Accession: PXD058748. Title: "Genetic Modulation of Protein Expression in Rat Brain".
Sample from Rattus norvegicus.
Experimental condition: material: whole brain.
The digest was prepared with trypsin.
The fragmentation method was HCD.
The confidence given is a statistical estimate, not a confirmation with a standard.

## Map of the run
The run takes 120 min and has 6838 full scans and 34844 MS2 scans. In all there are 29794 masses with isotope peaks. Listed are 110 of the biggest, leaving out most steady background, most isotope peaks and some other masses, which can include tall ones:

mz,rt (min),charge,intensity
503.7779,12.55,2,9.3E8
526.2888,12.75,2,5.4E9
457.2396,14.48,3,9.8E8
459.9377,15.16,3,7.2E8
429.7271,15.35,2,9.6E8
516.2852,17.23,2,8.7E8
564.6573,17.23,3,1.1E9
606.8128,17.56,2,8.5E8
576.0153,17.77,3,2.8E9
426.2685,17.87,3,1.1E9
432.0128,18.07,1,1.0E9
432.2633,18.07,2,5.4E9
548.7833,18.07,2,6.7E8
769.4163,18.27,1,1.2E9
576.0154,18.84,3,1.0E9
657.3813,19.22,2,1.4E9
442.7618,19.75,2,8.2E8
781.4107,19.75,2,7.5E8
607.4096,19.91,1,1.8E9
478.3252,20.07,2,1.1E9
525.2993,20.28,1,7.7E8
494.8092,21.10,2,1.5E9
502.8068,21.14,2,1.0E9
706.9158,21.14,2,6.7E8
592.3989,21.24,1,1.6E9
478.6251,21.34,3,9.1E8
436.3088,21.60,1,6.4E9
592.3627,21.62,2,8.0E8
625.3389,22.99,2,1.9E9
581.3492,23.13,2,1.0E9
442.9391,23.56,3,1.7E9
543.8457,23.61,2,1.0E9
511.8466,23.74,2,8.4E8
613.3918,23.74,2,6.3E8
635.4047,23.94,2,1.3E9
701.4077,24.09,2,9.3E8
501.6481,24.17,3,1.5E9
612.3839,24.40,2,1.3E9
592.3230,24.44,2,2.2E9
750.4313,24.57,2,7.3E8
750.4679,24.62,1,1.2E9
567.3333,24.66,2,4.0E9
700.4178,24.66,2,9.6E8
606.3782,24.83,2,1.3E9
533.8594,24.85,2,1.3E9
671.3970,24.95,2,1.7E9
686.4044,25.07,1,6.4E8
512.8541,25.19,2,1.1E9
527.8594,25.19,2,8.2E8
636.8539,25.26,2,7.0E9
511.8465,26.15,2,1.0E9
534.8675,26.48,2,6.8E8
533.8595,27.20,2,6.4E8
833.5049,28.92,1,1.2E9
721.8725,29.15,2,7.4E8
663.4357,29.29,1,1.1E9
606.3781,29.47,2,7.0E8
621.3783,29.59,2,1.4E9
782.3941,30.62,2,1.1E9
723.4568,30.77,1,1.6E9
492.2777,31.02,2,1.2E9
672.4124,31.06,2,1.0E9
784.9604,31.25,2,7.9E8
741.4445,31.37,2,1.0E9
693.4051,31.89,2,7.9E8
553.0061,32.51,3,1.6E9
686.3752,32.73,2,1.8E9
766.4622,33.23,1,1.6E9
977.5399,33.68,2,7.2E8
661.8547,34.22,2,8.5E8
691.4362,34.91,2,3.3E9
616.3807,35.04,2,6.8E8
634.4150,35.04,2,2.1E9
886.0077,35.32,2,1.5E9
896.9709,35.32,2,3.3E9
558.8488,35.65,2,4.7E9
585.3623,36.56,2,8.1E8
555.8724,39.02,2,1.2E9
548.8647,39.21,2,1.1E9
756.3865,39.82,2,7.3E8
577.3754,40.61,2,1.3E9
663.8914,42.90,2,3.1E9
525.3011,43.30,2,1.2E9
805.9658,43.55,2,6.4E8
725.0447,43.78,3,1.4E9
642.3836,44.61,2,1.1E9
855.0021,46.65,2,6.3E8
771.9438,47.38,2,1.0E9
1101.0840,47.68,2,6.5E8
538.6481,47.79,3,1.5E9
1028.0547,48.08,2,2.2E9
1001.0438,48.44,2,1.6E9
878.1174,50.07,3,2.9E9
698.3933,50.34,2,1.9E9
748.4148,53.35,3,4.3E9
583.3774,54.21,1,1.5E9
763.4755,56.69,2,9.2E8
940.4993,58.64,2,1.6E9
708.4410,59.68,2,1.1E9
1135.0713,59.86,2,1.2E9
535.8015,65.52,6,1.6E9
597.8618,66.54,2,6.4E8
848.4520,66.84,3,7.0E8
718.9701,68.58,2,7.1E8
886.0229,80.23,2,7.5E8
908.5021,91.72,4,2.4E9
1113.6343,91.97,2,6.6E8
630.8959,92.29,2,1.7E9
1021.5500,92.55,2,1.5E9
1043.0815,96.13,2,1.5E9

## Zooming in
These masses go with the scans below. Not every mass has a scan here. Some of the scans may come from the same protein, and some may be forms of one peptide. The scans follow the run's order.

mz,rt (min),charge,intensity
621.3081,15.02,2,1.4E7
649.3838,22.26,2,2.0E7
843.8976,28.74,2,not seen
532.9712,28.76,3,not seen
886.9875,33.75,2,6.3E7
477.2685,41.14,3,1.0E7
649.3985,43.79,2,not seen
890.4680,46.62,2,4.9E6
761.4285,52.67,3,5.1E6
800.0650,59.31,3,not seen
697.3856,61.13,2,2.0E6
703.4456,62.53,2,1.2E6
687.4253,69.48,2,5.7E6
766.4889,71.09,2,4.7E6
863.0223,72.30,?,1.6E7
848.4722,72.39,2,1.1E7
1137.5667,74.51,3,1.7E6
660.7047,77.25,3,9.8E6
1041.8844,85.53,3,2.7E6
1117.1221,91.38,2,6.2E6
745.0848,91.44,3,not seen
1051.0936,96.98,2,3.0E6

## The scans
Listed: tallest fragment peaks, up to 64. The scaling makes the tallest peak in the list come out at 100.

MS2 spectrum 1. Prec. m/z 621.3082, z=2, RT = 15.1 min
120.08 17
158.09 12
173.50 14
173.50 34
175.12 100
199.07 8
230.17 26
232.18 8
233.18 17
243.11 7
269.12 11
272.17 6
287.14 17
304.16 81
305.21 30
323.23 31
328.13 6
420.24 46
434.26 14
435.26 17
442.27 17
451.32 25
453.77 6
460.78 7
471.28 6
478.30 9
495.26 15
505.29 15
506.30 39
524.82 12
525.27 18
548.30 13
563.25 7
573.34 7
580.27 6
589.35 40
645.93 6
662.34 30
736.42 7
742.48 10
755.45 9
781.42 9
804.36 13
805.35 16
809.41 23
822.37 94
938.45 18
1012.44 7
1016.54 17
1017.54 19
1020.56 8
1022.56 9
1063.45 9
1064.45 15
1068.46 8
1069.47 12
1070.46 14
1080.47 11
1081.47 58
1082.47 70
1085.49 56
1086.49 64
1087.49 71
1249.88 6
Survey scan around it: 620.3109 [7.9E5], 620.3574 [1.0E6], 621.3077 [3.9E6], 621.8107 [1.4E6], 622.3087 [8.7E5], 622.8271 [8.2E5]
Peaks accounted for: 120.08 -> immonium F | 158.09 -> y1-NH3 | 175.12 -> y1 | 287.14 -> y2-NH3 | 304.16 -> y2 | 305.21 -> intact tag | 420.24 -> b1 | 548.30 -> b2 | 563.25 -> y4-NH3 | 580.27 -> y4 | 662.34 -> b3 | 781.42 -> a4 | 804.36 -> y6-H2O | 805.35 -> y6-NH3 | 809.41 -> b4 | 822.37 -> y6 | 938.45 -> b5
Putative peptide: [+304.2071]-DQNFEER (very high)

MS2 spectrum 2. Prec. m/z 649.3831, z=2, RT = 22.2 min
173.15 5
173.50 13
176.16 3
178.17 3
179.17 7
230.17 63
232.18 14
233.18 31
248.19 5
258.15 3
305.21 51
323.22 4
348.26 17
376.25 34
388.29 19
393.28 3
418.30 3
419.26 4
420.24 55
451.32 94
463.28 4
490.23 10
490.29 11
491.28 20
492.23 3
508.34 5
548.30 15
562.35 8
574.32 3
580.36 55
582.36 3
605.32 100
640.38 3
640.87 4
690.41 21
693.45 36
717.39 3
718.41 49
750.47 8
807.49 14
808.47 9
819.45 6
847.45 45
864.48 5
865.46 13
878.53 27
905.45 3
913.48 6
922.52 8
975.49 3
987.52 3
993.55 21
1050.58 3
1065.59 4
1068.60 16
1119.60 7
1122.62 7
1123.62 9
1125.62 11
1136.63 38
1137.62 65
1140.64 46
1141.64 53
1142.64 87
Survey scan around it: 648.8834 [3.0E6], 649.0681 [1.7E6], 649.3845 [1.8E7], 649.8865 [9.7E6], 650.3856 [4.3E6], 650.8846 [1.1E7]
Peaks accounted for: 305.21 -> intact tag | 420.24 -> b1 | 451.32 -> y1 | 463.28 -> a2 | 491.28 -> b2 | 548.30 -> b3 | 562.35 -> y2-H2O | 580.36 -> y2 | 605.32 -> b4 | 640.38 -> parent-H2O^2+ | 640.87 -> parent-NH3^2+ | 690.41 -> a5 | 693.45 -> y3 | 718.41 -> b5 | 750.47 -> y4 | 807.49 -> y5 | 819.45 -> a6 | 847.45 -> b6 | 878.53 -> y6
Putative peptide: [+304.2071]-DAGGIEK[+304.2071] (very high)

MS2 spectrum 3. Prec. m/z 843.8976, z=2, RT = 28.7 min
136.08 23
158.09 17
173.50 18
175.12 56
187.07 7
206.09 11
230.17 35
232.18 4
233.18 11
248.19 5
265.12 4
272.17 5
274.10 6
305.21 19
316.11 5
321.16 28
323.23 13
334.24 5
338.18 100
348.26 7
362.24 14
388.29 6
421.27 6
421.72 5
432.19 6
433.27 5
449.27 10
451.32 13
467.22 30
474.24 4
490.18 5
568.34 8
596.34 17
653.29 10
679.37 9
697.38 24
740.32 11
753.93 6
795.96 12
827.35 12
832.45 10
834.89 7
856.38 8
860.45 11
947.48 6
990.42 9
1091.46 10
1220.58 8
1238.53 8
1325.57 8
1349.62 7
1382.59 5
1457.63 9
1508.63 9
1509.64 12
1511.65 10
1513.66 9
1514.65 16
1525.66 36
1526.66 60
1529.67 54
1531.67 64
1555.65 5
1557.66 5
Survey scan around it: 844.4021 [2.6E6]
Peaks accounted for: 136.08 -> immonium Y | 158.09 -> y1-NH3 | 175.12 -> y1 | 187.07 -> int GE | 265.12 -> int TY | 274.10 -> int SGE | 305.21 -> intact tag | 316.11 -> int GEE | 321.16 -> y2-NH3 | 334.24 -> a1 | 338.18 -> y2 | 362.24 -> b1 | 421.27 -> a2 | 449.27 -> b2 | 467.22 -> y3 | 568.34 -> a3 | 596.34 -> b3 | 653.29 -> y5 | 679.37 -> b4-H2O | 697.38 -> b4 | 740.32 -> y6 | 827.35 -> y7 | 832.45 -> a5 | 834.89 -> parent-H2O^2+ | 860.45 -> b5 | 947.48 -> b6 | 990.42 -> y8 | 1091.46 -> y9 | 1220.58 -> b9 | 1238.53 -> y10 | 1325.57 -> y11 | 1349.62 -> b10
Putative peptide: [+304.2071]-GSFTYSSGEEYR (very high)

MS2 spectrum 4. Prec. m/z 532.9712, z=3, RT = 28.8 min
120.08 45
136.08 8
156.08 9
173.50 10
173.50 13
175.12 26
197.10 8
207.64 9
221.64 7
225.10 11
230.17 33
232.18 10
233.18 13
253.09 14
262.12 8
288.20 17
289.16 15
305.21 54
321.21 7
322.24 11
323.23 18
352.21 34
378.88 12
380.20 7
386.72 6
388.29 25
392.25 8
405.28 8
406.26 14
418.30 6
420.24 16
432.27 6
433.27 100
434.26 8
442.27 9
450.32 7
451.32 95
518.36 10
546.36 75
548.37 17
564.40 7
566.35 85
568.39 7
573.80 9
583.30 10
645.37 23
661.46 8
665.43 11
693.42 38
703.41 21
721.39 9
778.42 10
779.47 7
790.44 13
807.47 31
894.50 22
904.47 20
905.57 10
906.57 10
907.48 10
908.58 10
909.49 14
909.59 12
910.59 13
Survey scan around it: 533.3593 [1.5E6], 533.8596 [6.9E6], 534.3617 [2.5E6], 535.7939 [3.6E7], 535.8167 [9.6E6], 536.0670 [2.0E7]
Peaks accounted for: 120.08 -> immonium F | 197.10 -> int SH-CO | 225.10 -> int SH | 253.09 -> int HD | 262.12 -> int FN | 305.21 -> intact tag | 352.21 -> y3^2+ | 386.72 -> y4-H2O^2+ | 405.28 -> a1 | 433.27 -> b1 | 451.32 -> y1 | 518.36 -> a2 | 546.36 -> b2 | 566.35 -> y2 | 573.80 -> b7^2+ | 665.43 -> a3 | 693.42 -> b3 | 703.41 -> y3 | 779.47 -> a4 | 790.44 -> y4 | 807.47 -> b4 | 894.50 -> b5 | 904.47 -> y5
Putative peptide: [+304.2071]-QLFNSHDK[+304.2071] (very high)

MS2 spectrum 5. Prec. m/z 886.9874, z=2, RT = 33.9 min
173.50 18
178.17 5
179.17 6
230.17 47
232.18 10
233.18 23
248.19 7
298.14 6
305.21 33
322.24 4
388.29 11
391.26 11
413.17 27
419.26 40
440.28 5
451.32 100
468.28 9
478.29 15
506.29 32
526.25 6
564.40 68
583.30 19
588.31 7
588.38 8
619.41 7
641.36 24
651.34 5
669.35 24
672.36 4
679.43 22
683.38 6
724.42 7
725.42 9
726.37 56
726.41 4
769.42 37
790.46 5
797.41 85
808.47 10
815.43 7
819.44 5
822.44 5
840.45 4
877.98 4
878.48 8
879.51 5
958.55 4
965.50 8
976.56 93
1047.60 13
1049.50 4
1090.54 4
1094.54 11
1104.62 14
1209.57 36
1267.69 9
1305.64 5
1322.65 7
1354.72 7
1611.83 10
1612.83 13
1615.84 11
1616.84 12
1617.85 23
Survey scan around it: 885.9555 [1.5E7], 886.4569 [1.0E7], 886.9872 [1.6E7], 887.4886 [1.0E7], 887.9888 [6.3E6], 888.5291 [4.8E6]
Peaks accounted for: 298.14 -> int PAE | 305.21 -> intact tag | 391.26 -> a1 | 413.17 -> int PAED | 419.26 -> b1 | 451.32 -> y1 | 478.29 -> a2 | 506.29 -> b2 | 526.25 -> int PAEDI | 564.40 -> y2 | 641.36 -> a3 | 651.34 -> b3-H2O | 669.35 -> b3 | 679.43 -> y3 | 726.37 -> b4 | 769.42 -> a5 | 790.46 -> y4-H2O | 797.41 -> b5 | 808.47 -> y4 | 877.98 -> parent-H2O^2+ | 878.48 -> parent-NH3^2+ | 879.51 -> y5 | 958.55 -> y6-H2O | 965.50 -> b7 | 976.56 -> y6 | 1047.60 -> y7 | 1094.54 -> b8 | 1104.62 -> y8 | 1209.57 -> b9 | 1267.69 -> y9 | 1305.64 -> b10-NH3 | 1322.65 -> b10 | 1354.72 -> y10
Putative peptide: [+304.2071]-NSYGAPAEDIK[+304.2071] (very high)

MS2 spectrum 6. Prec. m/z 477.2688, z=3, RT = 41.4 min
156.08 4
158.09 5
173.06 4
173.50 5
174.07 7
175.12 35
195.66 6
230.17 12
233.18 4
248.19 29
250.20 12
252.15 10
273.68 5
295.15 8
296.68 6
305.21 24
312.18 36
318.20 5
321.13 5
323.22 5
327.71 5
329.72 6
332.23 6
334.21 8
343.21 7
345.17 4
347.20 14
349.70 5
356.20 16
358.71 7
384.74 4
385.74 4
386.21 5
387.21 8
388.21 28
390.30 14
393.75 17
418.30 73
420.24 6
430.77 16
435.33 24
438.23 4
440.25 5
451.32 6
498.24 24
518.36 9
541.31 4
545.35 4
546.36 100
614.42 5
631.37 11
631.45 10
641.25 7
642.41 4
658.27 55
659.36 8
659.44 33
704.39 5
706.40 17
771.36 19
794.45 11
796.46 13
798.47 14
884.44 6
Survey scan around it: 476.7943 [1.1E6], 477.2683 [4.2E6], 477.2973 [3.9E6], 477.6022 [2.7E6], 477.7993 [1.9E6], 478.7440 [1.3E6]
Peaks accounted for: 158.09 -> y1-NH3 | 175.12 -> y1 | 295.15 -> y2-NH3 | 305.21 -> intact tag | 312.18 -> y2 | 321.13 -> y5-NH3^2+ | 390.30 -> a1 | 418.30 -> b1 | 498.24 -> y4 | 518.36 -> a2 | 546.36 -> b2 | 631.45 -> a3 | 641.25 -> y5-NH3 | 642.41 -> b3-NH3 | 658.27 -> y5 | 659.44 -> b3 | 771.36 -> y6 | 884.44 -> y7
Putative peptide: [+304.2071]-LQLLC[+57.0215]GEHR (very high)

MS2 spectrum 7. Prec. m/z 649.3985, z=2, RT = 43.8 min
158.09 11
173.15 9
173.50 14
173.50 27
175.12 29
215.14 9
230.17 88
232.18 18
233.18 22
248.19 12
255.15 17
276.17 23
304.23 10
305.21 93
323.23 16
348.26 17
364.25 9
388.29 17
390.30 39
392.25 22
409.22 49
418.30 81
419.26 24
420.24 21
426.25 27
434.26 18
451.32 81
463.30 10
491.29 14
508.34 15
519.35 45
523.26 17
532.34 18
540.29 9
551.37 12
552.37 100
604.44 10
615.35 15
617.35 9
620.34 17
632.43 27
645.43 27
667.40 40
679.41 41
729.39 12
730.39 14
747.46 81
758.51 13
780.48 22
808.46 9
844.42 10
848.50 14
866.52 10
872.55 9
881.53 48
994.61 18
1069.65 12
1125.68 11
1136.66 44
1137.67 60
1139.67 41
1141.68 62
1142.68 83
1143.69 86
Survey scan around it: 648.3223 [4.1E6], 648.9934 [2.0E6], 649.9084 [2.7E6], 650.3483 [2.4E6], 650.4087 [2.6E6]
Peaks accounted for: 158.09 -> y1-NH3 | 175.12 -> y1 | 255.15 -> y2-NH3 | 305.21 -> intact tag | 409.22 -> y4-NH3 | 419.26 -> b1 | 426.25 -> y4 | 523.26 -> y5-NH3 | 532.34 -> b2 | 540.29 -> y5 | 645.43 -> b3 | 758.51 -> b4 | 872.55 -> b5
Putative peptide: [+304.2071]-NILLNPGPR (high)

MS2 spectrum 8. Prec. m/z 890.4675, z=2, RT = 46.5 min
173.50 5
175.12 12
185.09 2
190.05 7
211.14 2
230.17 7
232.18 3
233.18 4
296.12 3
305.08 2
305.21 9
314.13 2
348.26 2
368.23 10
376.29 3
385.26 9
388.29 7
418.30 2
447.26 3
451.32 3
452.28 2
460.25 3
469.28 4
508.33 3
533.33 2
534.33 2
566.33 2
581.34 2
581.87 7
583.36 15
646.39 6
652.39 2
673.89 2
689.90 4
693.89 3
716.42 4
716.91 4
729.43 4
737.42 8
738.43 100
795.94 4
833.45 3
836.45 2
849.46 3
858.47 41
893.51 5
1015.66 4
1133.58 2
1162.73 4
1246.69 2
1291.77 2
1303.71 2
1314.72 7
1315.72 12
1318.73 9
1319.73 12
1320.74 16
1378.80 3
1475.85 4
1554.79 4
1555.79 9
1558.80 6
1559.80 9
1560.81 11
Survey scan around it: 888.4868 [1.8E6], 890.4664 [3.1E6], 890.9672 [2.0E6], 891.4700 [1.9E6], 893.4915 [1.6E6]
Peaks accounted for: 175.12 -> y1 | 185.09 -> int PS | 190.05 -> b1 | 211.14 -> int PL | 296.12 -> int PSE-H2O | 305.08 -> b2 | 305.21 -> intact tag | 314.13 -> int PSE | 368.23 -> y3-NH3 | 385.26 -> y3 | 469.28 -> y4-NH3 | 508.33 -> y6^2+ | 566.33 -> y5-NH3 | 581.87 -> y7^2+ | 583.36 -> y5 | 646.39 -> y8^2+ | 689.90 -> y9^2+ | 729.43 -> y10-H2O^2+ | 738.43 -> y10^2+ | 795.94 -> y11^2+ | 858.47 -> parent-CH4SO^2+ | 893.51 -> int PSEFK[+304.2071] | 1015.66 -> y6 | 1133.58 -> b7-CH4SO | 1162.73 -> y7 | 1291.77 -> y8 | 1378.80 -> y9 | 1475.85 -> y10
Putative peptide: [+42.0106]-M[+15.9949]DPSEFK[+304.2071]PTPLR (very high)

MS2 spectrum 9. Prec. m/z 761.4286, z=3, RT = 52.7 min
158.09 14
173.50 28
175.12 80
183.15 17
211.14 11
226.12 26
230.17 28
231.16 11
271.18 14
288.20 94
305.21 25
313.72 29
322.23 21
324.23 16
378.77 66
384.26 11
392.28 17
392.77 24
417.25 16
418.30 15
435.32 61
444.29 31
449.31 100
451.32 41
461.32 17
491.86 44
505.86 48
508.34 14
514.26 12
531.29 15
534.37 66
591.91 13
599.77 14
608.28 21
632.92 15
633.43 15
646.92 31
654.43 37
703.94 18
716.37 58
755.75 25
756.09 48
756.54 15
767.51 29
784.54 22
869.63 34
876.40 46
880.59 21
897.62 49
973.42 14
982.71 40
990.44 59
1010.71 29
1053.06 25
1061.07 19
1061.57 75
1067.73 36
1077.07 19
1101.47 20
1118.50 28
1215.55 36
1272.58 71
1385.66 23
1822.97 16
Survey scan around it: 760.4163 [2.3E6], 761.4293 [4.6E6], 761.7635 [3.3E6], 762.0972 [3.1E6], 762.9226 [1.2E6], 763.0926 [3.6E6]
Peaks accounted for: 158.09 -> y1-NH3 | 175.12 -> y1 | 183.15 -> int PI-CO | 211.14 -> int PI | 226.12 -> int PQ | 231.16 -> b1^2+ | 271.18 -> y2-NH3 | 288.20 -> y2 | 305.21 -> intact tag | 324.23 -> int PII | 384.26 -> b4-NH3^2+ | 392.77 -> b4^2+ | 417.25 -> y3 | 449.31 -> b5^2+ | 461.32 -> b1 | 505.86 -> b6^2+ | 514.26 -> y4-NH3 | 531.29 -> y4 | 534.37 -> b7^2+ | 599.77 -> y10-NH3^2+ | 608.28 -> y10^2+ | 646.92 -> b9^2+ | 654.43 -> b3-NH3 | 703.94 -> b10^2+ | 716.37 -> y6 | 755.75 -> parent-NH3^3+ | 756.09 -> parent-NH3^3+ isotope | 756.54 -> a4 | 767.51 -> b4-NH3 | 784.54 -> b4 | 869.63 -> a5 | 876.40 -> y7 | 880.59 -> b5-NH3 | 897.62 -> b5 | 973.42 -> y8-NH3 | 982.71 -> a6 | 990.44 -> y8 | 1010.71 -> b6 | 1067.73 -> b7 | 1101.47 -> y9-NH3 | 1118.50 -> y9 | 1215.55 -> y10 | 1272.58 -> y11 | 1385.66 -> y12
Putative peptide: [+304.2071]-RPIILIGPQNC[+57.0215]GQNELR (very high)

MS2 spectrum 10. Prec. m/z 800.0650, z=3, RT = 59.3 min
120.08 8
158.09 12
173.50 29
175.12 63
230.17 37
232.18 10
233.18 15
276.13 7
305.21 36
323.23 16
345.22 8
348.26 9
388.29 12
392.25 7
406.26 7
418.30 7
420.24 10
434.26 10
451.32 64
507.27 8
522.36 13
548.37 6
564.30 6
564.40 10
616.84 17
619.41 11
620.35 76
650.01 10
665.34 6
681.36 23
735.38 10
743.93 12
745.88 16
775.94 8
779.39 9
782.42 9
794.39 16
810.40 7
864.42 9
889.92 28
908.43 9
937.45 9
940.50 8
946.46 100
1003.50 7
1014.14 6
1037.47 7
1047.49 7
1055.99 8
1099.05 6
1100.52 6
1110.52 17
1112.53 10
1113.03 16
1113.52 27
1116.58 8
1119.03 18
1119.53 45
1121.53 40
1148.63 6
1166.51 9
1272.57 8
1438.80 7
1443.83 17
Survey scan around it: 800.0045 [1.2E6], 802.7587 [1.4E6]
Peaks accounted for: 120.08 -> immonium F | 158.09 -> y1-NH3 | 175.12 -> y1 | 276.13 -> int FQ | 305.21 -> intact tag | 345.22 -> y3 | 392.25 -> b1 | 507.27 -> b2 | 564.30 -> b3 | 616.84 -> y10^2+ | 620.35 -> y5 | 665.34 -> b4 | 681.36 -> y11^2+ | 735.38 -> y6 | 745.88 -> y12^2+ | 779.39 -> b5 | 794.39 -> parent-NH3^3+ | 810.40 -> y13^2+ | 864.42 -> y7 | 889.92 -> b13^2+ | 908.43 -> b6 | 937.45 -> y16-H2O^2+ | 946.46 -> y16^2+ | 1003.50 -> y8-NH3 | 1037.47 -> b7 | 1047.49 -> b16-NH3^2+ | 1055.99 -> b16^2+ | 1116.58 -> y9-NH3 | 1166.51 -> b8
Putative peptide: [+304.2071]-SDGTNEEEVIREDFQGLR (very high)

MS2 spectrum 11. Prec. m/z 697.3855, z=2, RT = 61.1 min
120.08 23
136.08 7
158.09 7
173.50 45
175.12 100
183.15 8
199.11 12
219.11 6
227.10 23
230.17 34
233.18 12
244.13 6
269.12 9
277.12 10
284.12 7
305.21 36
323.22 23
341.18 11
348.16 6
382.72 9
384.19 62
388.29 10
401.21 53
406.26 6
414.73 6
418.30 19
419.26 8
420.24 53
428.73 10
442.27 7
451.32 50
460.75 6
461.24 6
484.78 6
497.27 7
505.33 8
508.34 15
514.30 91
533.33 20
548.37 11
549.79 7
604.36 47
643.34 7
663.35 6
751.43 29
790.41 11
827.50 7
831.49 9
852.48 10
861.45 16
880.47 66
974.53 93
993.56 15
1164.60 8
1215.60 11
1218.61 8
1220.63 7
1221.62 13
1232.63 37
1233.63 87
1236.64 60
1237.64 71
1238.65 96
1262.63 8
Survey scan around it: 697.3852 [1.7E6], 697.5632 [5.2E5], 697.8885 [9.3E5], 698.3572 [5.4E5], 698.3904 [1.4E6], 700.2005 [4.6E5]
Peaks accounted for: 120.08 -> immonium F | 158.09 -> y1-NH3 | 175.12 -> y1 | 199.11 -> int PE-CO | 219.11 -> int AF | 227.10 -> int PE | 277.12 -> int FE | 305.21 -> intact tag | 348.16 -> int AFE | 384.19 -> y3-NH3 | 401.21 -> y3 | 420.24 -> b1 | 461.24 -> int LAFE | 497.27 -> y4-NH3 | 505.33 -> a2 | 514.30 -> y4 | 533.33 -> b2 | 604.36 -> b3 | 643.34 -> y5 | 751.43 -> b4 | 790.41 -> y6 | 852.48 -> a5 | 861.45 -> y7 | 880.47 -> b5 | 974.53 -> y8 | 993.56 -> b6
Putative peptide: [+304.2071]-DLAFEIPER (very high)

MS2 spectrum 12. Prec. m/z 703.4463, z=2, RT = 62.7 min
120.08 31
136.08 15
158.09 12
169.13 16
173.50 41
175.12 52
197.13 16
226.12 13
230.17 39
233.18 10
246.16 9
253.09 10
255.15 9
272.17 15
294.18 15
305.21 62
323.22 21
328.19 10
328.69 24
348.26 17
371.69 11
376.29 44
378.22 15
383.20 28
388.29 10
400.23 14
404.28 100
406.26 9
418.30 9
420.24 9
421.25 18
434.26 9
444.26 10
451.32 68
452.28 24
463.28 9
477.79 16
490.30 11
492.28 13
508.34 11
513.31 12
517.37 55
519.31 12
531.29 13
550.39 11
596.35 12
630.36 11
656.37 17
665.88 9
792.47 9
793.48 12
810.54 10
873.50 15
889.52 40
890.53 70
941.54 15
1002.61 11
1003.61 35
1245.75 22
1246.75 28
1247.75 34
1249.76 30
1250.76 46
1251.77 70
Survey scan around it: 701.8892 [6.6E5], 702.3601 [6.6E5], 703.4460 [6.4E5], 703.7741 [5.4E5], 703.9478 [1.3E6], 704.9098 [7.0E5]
Peaks accounted for: 158.09 -> y1-NH3 | 175.12 -> y1 | 294.18 -> int PPV | 305.21 -> intact tag | 376.29 -> a1 | 383.20 -> y3-NH3 | 400.23 -> y3 | 404.28 -> b1 | 490.30 -> int PPVPV | 517.37 -> b2 | 596.35 -> y5 | 792.47 -> y7 | 810.54 -> b5 | 889.52 -> y8 | 1002.61 -> y9
Putative peptide: [+304.2071]-VLPPVPVPQR (very high)

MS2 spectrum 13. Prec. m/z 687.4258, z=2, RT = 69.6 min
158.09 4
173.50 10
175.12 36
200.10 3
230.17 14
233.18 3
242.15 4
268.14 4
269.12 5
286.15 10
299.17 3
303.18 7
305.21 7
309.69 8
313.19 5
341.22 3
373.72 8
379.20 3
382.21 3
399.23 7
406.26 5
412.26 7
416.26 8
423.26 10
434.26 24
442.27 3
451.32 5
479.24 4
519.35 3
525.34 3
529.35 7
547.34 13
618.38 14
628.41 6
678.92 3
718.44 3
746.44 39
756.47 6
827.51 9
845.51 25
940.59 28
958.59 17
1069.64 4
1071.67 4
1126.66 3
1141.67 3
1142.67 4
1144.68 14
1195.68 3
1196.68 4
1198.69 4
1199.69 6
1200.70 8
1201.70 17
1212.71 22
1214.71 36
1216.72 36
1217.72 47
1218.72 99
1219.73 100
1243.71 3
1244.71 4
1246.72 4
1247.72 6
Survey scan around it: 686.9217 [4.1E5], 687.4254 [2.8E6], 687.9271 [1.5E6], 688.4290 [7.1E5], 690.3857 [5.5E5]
Peaks accounted for: 158.09 -> y1-NH3 | 175.12 -> y1 | 286.15 -> y2-NH3 | 299.17 -> int AQV | 303.18 -> y2 | 305.21 -> intact tag | 313.19 -> int LAQ | 341.22 -> int QVL | 399.23 -> y3-NH3 | 406.26 -> a1 | 412.26 -> int LAQV | 416.26 -> y3 | 434.26 -> b1 | 519.35 -> a2 | 529.35 -> y4 | 547.34 -> b2 | 618.38 -> b3 | 628.41 -> y5 | 678.92 -> parent-NH3^2+ | 718.44 -> a4 | 746.44 -> b4 | 756.47 -> y6 | 827.51 -> y7 | 845.51 -> b5 | 940.59 -> y8 | 958.59 -> b6 | 1071.67 -> b7
Putative peptide: [+304.2071]-ELAQVLLQR (very high)

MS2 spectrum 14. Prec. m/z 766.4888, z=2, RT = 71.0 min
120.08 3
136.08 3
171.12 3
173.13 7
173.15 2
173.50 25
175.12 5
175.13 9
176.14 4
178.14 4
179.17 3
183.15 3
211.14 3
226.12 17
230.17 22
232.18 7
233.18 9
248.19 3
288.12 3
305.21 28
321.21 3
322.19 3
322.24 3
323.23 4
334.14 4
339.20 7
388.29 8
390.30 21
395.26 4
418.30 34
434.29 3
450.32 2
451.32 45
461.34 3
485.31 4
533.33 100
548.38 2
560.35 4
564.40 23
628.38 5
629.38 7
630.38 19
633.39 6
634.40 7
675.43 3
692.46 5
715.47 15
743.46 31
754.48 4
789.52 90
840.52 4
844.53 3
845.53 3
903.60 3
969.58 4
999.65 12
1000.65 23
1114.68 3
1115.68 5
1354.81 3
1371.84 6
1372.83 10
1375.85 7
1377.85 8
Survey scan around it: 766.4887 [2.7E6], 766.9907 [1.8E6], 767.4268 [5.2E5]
Peaks accounted for: 183.15 -> int PI-CO | 211.14 -> int PI | 226.12 -> int PQ | 305.21 -> intact tag | 339.20 -> int IPQ | 390.30 -> a1 | 395.26 -> y4^2+ | 418.30 -> b1 | 434.29 -> y1-NH3 | 451.32 -> y1 | 533.33 -> b2 | 564.40 -> y2 | 630.38 -> b3 | 675.43 -> y3-NH3 | 692.46 -> y3 | 715.47 -> a4 | 743.46 -> b4 | 789.52 -> y4 | 840.52 -> b5 | 999.65 -> y6 | 1114.68 -> y7
Putative peptide: [+304.2071]-LDPIPQLK[+304.2071] (very high)

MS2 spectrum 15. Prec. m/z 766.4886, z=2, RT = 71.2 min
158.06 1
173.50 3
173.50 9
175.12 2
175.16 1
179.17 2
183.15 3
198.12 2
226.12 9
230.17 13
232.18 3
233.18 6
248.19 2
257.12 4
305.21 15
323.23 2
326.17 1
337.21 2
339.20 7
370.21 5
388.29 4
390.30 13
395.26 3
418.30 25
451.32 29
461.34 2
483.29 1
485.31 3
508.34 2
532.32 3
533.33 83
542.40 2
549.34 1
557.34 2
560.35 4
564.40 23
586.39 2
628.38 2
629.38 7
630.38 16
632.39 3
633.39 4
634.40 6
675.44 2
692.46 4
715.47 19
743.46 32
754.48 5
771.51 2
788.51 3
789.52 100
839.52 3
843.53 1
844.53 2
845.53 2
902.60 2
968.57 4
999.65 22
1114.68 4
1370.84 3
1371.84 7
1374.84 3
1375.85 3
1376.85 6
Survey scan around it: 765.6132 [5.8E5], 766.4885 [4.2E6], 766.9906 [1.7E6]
Same precursor as scan 14 and at about the same time. The peaks in common include scan 14's b4, y1, y2, y3, y4, y4^2+, y6 and y7.
Peaks accounted for: 198.12 -> int PQ-CO | 226.12 -> int PQ | 305.21 -> intact tag | 326.17 -> int DPI | 339.20 -> int IPQ | 390.30 -> a1 | 395.26 -> y4^2+ | 418.30 -> b1 | 451.32 -> y1 | 533.33 -> b2 | 549.34 -> int PIPQL | 564.40 -> y2 | 630.38 -> b3 | 675.44 -> y3-NH3 | 692.46 -> y3 | 715.47 -> a4 | 743.46 -> b4 | 771.51 -> y4-H2O | 789.52 -> y4 | 902.60 -> y5 | 968.57 -> b6 | 999.65 -> y6 | 1114.68 -> y7
Putative peptide: [+304.2071]-LDPIPQLK[+304.2071] (very high)

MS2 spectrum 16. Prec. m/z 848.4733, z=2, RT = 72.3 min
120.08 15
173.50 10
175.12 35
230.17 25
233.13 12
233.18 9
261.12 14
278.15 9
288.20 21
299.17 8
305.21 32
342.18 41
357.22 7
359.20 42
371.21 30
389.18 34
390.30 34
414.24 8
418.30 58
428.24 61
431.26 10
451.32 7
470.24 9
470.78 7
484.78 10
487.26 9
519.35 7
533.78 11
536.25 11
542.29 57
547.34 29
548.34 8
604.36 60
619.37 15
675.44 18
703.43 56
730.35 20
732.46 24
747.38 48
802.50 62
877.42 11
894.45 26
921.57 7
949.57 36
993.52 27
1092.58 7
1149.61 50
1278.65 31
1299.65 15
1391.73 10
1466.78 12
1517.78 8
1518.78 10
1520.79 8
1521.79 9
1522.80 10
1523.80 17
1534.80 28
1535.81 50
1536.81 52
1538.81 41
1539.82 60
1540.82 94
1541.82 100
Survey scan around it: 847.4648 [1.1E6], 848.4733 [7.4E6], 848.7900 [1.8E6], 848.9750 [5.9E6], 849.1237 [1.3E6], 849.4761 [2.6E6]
Peaks accounted for: 120.08 -> immonium F | 175.12 -> y1 | 233.13 -> int PY-CO | 261.12 -> int PY | 305.21 -> intact tag | 342.18 -> y3-NH3 | 359.20 -> y3 | 389.18 -> int PYQ | 390.30 -> a1 | 418.30 -> b1 | 470.24 -> y4-NH3 | 487.26 -> y4 | 519.35 -> a2 | 536.25 -> int FPYQ | 547.34 -> b2 | 604.36 -> b3 | 675.44 -> a4 | 703.43 -> b4 | 730.35 -> y6-NH3 | 747.38 -> y6 | 802.50 -> b5 | 877.42 -> y7-NH3 | 894.45 -> y7 | 921.57 -> a6 | 949.57 -> b6 | 993.52 -> y8 | 1092.58 -> y9 | 1149.61 -> y10 | 1278.65 -> y11
Putative peptide: [+304.2071]-LEGVVFPYQPSR (very high)

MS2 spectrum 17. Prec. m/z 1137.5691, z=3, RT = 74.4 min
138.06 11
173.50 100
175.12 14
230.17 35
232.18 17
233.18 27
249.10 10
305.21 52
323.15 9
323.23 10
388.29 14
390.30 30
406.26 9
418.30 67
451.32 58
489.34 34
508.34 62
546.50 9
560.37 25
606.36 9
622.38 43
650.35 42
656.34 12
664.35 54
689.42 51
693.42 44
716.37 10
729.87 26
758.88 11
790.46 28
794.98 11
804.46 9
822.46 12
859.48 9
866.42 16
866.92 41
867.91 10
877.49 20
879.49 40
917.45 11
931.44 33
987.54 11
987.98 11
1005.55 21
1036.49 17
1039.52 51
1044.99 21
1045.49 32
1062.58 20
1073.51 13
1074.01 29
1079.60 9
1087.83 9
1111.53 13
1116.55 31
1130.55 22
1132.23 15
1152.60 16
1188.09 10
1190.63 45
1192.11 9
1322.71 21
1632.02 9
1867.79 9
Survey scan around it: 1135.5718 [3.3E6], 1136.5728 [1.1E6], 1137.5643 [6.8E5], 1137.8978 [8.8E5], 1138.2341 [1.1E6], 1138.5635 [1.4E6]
Peaks accounted for: 305.21 -> intact tag | 323.15 -> int GQH | 390.30 -> a1 | 418.30 -> b1 | 451.32 -> y1 | 489.34 -> b2 | 508.34 -> y2 | 560.37 -> b3 | 622.38 -> y3 | 664.35 -> b10^2+ | 689.42 -> b4 | 693.42 -> y4 | 729.87 -> b11^2+ | 790.46 -> b5 | 804.46 -> y5-H2O | 822.46 -> y5 | 859.48 -> b6-H2O | 866.42 -> b14^2+ | 877.49 -> b6 | 879.49 -> y6 | 987.54 -> b7-H2O | 1005.55 -> b7 | 1036.49 -> b17-NH3^2+ | 1039.52 -> y7 | 1044.99 -> b17^2+ | 1045.49 -> b17^2+ isotope | 1062.58 -> b8 | 1073.51 -> b18^2+ | 1074.01 -> b18^2+ isotope | 1152.60 -> y8 | 1190.63 -> b9 | 1322.71 -> y10
Putative peptide: [+304.2071]-LAAETSQGQHMGTDELDGLLC[+57.0215]GEANGK[+304.2071] (very high)

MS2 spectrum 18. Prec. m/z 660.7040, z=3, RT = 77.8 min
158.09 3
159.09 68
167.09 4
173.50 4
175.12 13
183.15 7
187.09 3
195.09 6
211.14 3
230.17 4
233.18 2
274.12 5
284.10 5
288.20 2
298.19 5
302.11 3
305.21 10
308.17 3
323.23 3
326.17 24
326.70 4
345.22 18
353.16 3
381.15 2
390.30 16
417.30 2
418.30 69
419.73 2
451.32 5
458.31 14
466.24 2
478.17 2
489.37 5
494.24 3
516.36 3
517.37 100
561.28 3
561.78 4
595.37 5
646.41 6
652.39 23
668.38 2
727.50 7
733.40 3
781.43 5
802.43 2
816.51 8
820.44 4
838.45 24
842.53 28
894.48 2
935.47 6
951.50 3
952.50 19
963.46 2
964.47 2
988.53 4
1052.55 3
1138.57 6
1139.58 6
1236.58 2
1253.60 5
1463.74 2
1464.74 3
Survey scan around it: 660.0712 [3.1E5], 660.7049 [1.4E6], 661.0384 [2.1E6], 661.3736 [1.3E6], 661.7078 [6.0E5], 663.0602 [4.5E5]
Peaks accounted for: 158.09 -> y1-NH3 | 159.09 -> immonium W | 167.09 -> int GH-CO | 175.12 -> y1 | 183.15 -> int PL-CO | 195.09 -> int GH | 211.14 -> int PL | 274.12 -> int DW-CO | 288.20 -> y2 | 298.19 -> y5^2+ | 302.11 -> int DW | 305.21 -> intact tag | 308.17 -> int GHI | 326.17 -> int PLD | 326.70 -> y6^2+ | 345.22 -> y3 | 381.15 -> int GEGH | 390.30 -> a1 | 418.30 -> b1 | 419.73 -> y8^2+ | 458.31 -> y4 | 489.37 -> a2 | 517.37 -> b2 | 561.28 -> y10-NH3^2+ | 561.78 -> y10-NH3^2+ isotope | 595.37 -> y5 | 652.39 -> y6 | 727.50 -> b4 | 781.43 -> y7 | 820.44 -> y8-H2O | 838.45 -> y8 | 842.53 -> b5 | 935.47 -> y9-NH3 | 952.50 -> y9 | 1138.57 -> y10 | 1139.58 -> y10 isotope | 1236.58 -> y11-NH3 | 1253.60 -> y11 | 1463.74 -> y13 | 1464.74 -> y13 isotope
Putative peptide: [+304.2071]-IVPLDWNGEGHIGLR (very high)

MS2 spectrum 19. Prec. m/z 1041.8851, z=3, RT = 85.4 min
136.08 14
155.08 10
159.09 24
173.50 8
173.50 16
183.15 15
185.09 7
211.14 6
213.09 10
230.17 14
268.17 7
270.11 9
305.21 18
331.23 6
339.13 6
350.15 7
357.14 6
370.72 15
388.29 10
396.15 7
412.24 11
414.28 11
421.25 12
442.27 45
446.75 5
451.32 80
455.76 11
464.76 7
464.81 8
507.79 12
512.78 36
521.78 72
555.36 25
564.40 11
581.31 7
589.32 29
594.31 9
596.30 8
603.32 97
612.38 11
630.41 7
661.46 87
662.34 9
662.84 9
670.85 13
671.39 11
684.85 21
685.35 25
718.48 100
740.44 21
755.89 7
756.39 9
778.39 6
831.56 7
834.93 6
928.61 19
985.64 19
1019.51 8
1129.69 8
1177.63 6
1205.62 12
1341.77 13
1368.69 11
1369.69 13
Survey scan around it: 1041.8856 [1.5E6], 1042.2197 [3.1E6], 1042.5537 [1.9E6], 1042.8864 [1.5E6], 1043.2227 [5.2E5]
Peaks accounted for: 136.08 -> immonium Y | 155.08 -> int GP | 159.09 -> immonium W | 183.15 -> int PL-CO | 185.09 -> int DP-CO | 211.14 -> int PL | 213.09 -> int DP | 268.17 -> int GPL | 270.11 -> int PDG | 305.21 -> intact tag | 331.23 -> y3^2+ | 350.15 -> int YW | 357.14 -> int PDGS | 370.72 -> b4^2+ | 412.24 -> b5-H2O^2+ | 414.28 -> a1 | 421.25 -> b5^2+ | 442.27 -> b1 | 451.32 -> y1 | 455.76 -> b6-H2O^2+ | 464.76 -> b6^2+ | 464.81 -> y6^2+ | 512.78 -> b7-H2O^2+ | 521.78 -> b7^2+ | 555.36 -> b2 | 564.40 -> y2 | 594.31 -> b8-H2O^2+ | 603.32 -> b8^2+ | 612.38 -> b3 | 661.46 -> y3 | 671.39 -> y11^2+ | 684.85 -> b9^2+ | 685.35 -> b9^2+ isotope | 718.48 -> y4 | 740.44 -> b4 | 831.56 -> y5 | 928.61 -> y6 | 985.64 -> y7 | 1129.69 -> y9 | 1177.63 -> a8 | 1205.62 -> b8 | 1341.77 -> y11 | 1368.69 -> b9 | 1369.69 -> b9 isotope
Putative peptide: [+304.2071]-HLGQTSNYYWIDPDGSGPLGPLK[+304.2071] (very high)

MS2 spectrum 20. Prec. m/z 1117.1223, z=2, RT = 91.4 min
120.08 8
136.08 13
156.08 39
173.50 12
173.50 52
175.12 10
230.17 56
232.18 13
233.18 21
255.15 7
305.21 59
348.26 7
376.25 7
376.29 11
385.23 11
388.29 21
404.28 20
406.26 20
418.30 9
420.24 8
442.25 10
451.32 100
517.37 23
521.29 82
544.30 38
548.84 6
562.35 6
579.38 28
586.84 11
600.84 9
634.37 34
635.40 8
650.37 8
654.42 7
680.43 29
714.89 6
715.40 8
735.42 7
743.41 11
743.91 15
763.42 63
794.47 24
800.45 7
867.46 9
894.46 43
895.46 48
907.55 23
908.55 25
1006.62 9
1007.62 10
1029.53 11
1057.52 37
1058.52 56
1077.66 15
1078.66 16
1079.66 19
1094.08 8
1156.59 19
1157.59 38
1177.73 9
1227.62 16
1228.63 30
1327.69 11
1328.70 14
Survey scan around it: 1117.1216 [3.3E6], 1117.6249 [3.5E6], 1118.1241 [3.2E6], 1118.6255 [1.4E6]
Peaks accounted for: 136.08 -> immonium Y | 305.21 -> intact tag | 406.26 -> b1 | 451.32 -> y1 | 521.29 -> b2 | 562.35 -> y2-NH3 | 579.38 -> y2 | 634.37 -> b3 | 680.43 -> y3 | 735.42 -> a4 | 763.42 -> b4 | 794.47 -> y4 | 894.46 -> b5 | 895.46 -> b5 isotope | 907.55 -> y5 | 908.55 -> y5 isotope | 1006.62 -> y6 | 1007.62 -> y6 isotope | 1029.53 -> a6 | 1057.52 -> b6 | 1077.66 -> y7 | 1078.66 -> y7 isotope | 1079.66 -> y7 2nd isotope | 1156.59 -> b7 | 1227.62 -> b8
Putative peptide: [+304.2071]-TDLEMYVAVLNTQK[+304.2071] (very high)

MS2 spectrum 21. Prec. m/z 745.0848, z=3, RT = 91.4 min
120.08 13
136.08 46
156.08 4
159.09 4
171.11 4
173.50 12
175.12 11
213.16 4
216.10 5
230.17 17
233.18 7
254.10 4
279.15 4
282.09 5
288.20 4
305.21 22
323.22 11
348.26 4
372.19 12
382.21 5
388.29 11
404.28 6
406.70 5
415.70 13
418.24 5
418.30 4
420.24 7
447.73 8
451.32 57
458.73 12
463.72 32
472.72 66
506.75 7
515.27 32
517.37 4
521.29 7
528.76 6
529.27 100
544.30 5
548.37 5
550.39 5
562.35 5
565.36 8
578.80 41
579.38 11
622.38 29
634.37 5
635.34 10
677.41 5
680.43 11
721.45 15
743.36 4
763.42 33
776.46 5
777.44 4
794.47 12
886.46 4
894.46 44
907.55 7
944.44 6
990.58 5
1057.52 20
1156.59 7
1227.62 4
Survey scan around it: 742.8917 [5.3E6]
The same neutral mass as scan 20, in a different charge state and at about the same time. The peaks in common include that scan's b6, b7, b8, y1, y2, y3, y4 and y5.
Peaks accounted for: 136.08 -> immonium Y | 305.21 -> intact tag | 451.32 -> y1 | 521.29 -> b2 | 562.35 -> y2-NH3 | 579.38 -> y2 | 634.37 -> b3 | 680.43 -> y3 | 763.42 -> b4 | 776.46 -> y4-H2O | 777.44 -> y4-NH3 | 794.47 -> y4 | 894.46 -> b5 | 907.55 -> y5 | 1057.52 -> b6 | 1156.59 -> b7 | 1227.62 -> b8
Putative peptide: [+304.2071]-TDLEMYVAVLNTQK[+304.2071] (very high)

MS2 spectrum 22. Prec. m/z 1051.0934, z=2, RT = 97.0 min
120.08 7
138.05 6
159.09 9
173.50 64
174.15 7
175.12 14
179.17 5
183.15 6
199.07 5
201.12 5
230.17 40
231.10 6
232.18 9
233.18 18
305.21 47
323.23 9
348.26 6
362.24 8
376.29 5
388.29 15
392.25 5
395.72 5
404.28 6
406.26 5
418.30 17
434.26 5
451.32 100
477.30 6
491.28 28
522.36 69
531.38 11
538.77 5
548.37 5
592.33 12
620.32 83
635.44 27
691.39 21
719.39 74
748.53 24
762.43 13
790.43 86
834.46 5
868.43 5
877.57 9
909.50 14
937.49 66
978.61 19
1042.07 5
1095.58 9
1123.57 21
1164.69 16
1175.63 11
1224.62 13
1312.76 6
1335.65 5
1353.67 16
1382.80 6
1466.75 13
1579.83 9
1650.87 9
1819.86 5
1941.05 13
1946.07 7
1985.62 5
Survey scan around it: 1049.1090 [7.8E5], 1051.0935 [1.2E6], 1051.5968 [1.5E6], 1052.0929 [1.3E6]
Peaks accounted for: 120.08 -> immonium F | 159.09 -> immonium W | 231.10 -> int TE | 305.21 -> intact tag | 362.24 -> b1 | 451.32 -> y1 | 491.28 -> b2 | 522.36 -> y2 | 592.33 -> a3 | 620.32 -> b3 | 635.44 -> y3 | 691.39 -> a4 | 719.39 -> b4 | 748.53 -> y4 | 762.43 -> a5 | 790.43 -> b5 | 877.57 -> y5 | 909.50 -> a6 | 937.49 -> b6 | 978.61 -> y6 | 1095.58 -> a7 | 1123.57 -> b7 | 1164.69 -> y7 | 1224.62 -> b8 | 1335.65 -> b9-H2O | 1353.67 -> b9 | 1382.80 -> y9 | 1466.75 -> b10 | 1579.83 -> b11 | 1650.87 -> b12
Putative peptide: [+304.2071]-GEEVAFWTELLAK[+304.2071] (very high)

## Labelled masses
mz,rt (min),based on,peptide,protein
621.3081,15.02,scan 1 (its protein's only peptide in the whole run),[+304.2071]-DQNFEER,Ahi1 (rests on one peptide)
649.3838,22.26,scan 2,[+304.2071]-DAGGIEK[+304.2071],Ctnnd2
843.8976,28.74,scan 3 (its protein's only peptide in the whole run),[+304.2071]-GSFTYSSGEEYR,Morn4 (rests on one peptide)
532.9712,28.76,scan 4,[+304.2071]-QLFNSHDK[+304.2071],Itsn1
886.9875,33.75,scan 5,[+304.2071]-NSYGAPAEDIK[+304.2071],Ctnnd2
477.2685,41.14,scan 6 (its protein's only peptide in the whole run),[+304.2071]-LQLLC[+57.0215]GEHR,Mtx1 (rests on one peptide)
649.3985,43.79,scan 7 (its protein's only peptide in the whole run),[+304.2071]-NILLNPGPR,Kcnt2 (rests on one peptide)
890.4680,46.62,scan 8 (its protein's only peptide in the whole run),[+42.0106]-M[+15.9949]DPSEFK[+304.2071]PTPLR,Swi5 (rests on one peptide)
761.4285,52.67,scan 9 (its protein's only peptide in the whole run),[+304.2071]-RPIILIGPQNC[+57.0215]GQNELR,Pals1 (rests on one peptide)
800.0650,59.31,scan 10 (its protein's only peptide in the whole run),[+304.2071]-SDGTNEEEVIREDFQGLR,Gsdmd (rests on one peptide)
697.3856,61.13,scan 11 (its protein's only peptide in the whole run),[+304.2071]-DLAFEIPER,Kansl3 (rests on one peptide)
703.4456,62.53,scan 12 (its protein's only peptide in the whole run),[+304.2071]-VLPPVPVPQR,Man1a2 (rests on one peptide)
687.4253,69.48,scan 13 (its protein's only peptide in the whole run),[+304.2071]-ELAQVLLQR,Mmaa (rests on one peptide)
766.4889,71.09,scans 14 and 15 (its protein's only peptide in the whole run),[+304.2071]-LDPIPQLK[+304.2071],Saraf (rests on one peptide)
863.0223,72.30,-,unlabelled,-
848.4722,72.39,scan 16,[+304.2071]-LEGVVFPYQPSR,Hapln2
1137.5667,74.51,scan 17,[+304.2071]-LAAETSQGQHMGTDELDGLLC[+57.0215]GEANGK[+304.2071],Ctnnd2
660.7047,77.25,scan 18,[+304.2071]-IVPLDWNGEGHIGLR,Cntnap2
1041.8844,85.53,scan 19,[+304.2071]-HLGQTSNYYWIDPDGSGPLGPLK[+304.2071],Cntnap2
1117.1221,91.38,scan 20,[+304.2071]-TDLEMYVAVLNTQK[+304.2071],Rabep1
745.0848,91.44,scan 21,[+304.2071]-TDLEMYVAVLNTQK[+304.2071],Rabep1
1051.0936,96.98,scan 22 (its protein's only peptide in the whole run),[+304.2071]-GEEVAFWTELLAK[+304.2071],Ces1c (rests on one peptide)

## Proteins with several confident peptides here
- Scans 2, 5 and 17: 3 peptides of Catenin delta 2 (Ctnnd2, F1M787). These scans cover residues 772-798, 1005-1011 and 1148-1158 of its 1247 residues.
- Scans 18 and 19: 2 peptides of Contactin associated protein 2 (Cntnap2, A0A8I6GH02). These scans cover residues 161-175 and 604-626 of its 1332 residues.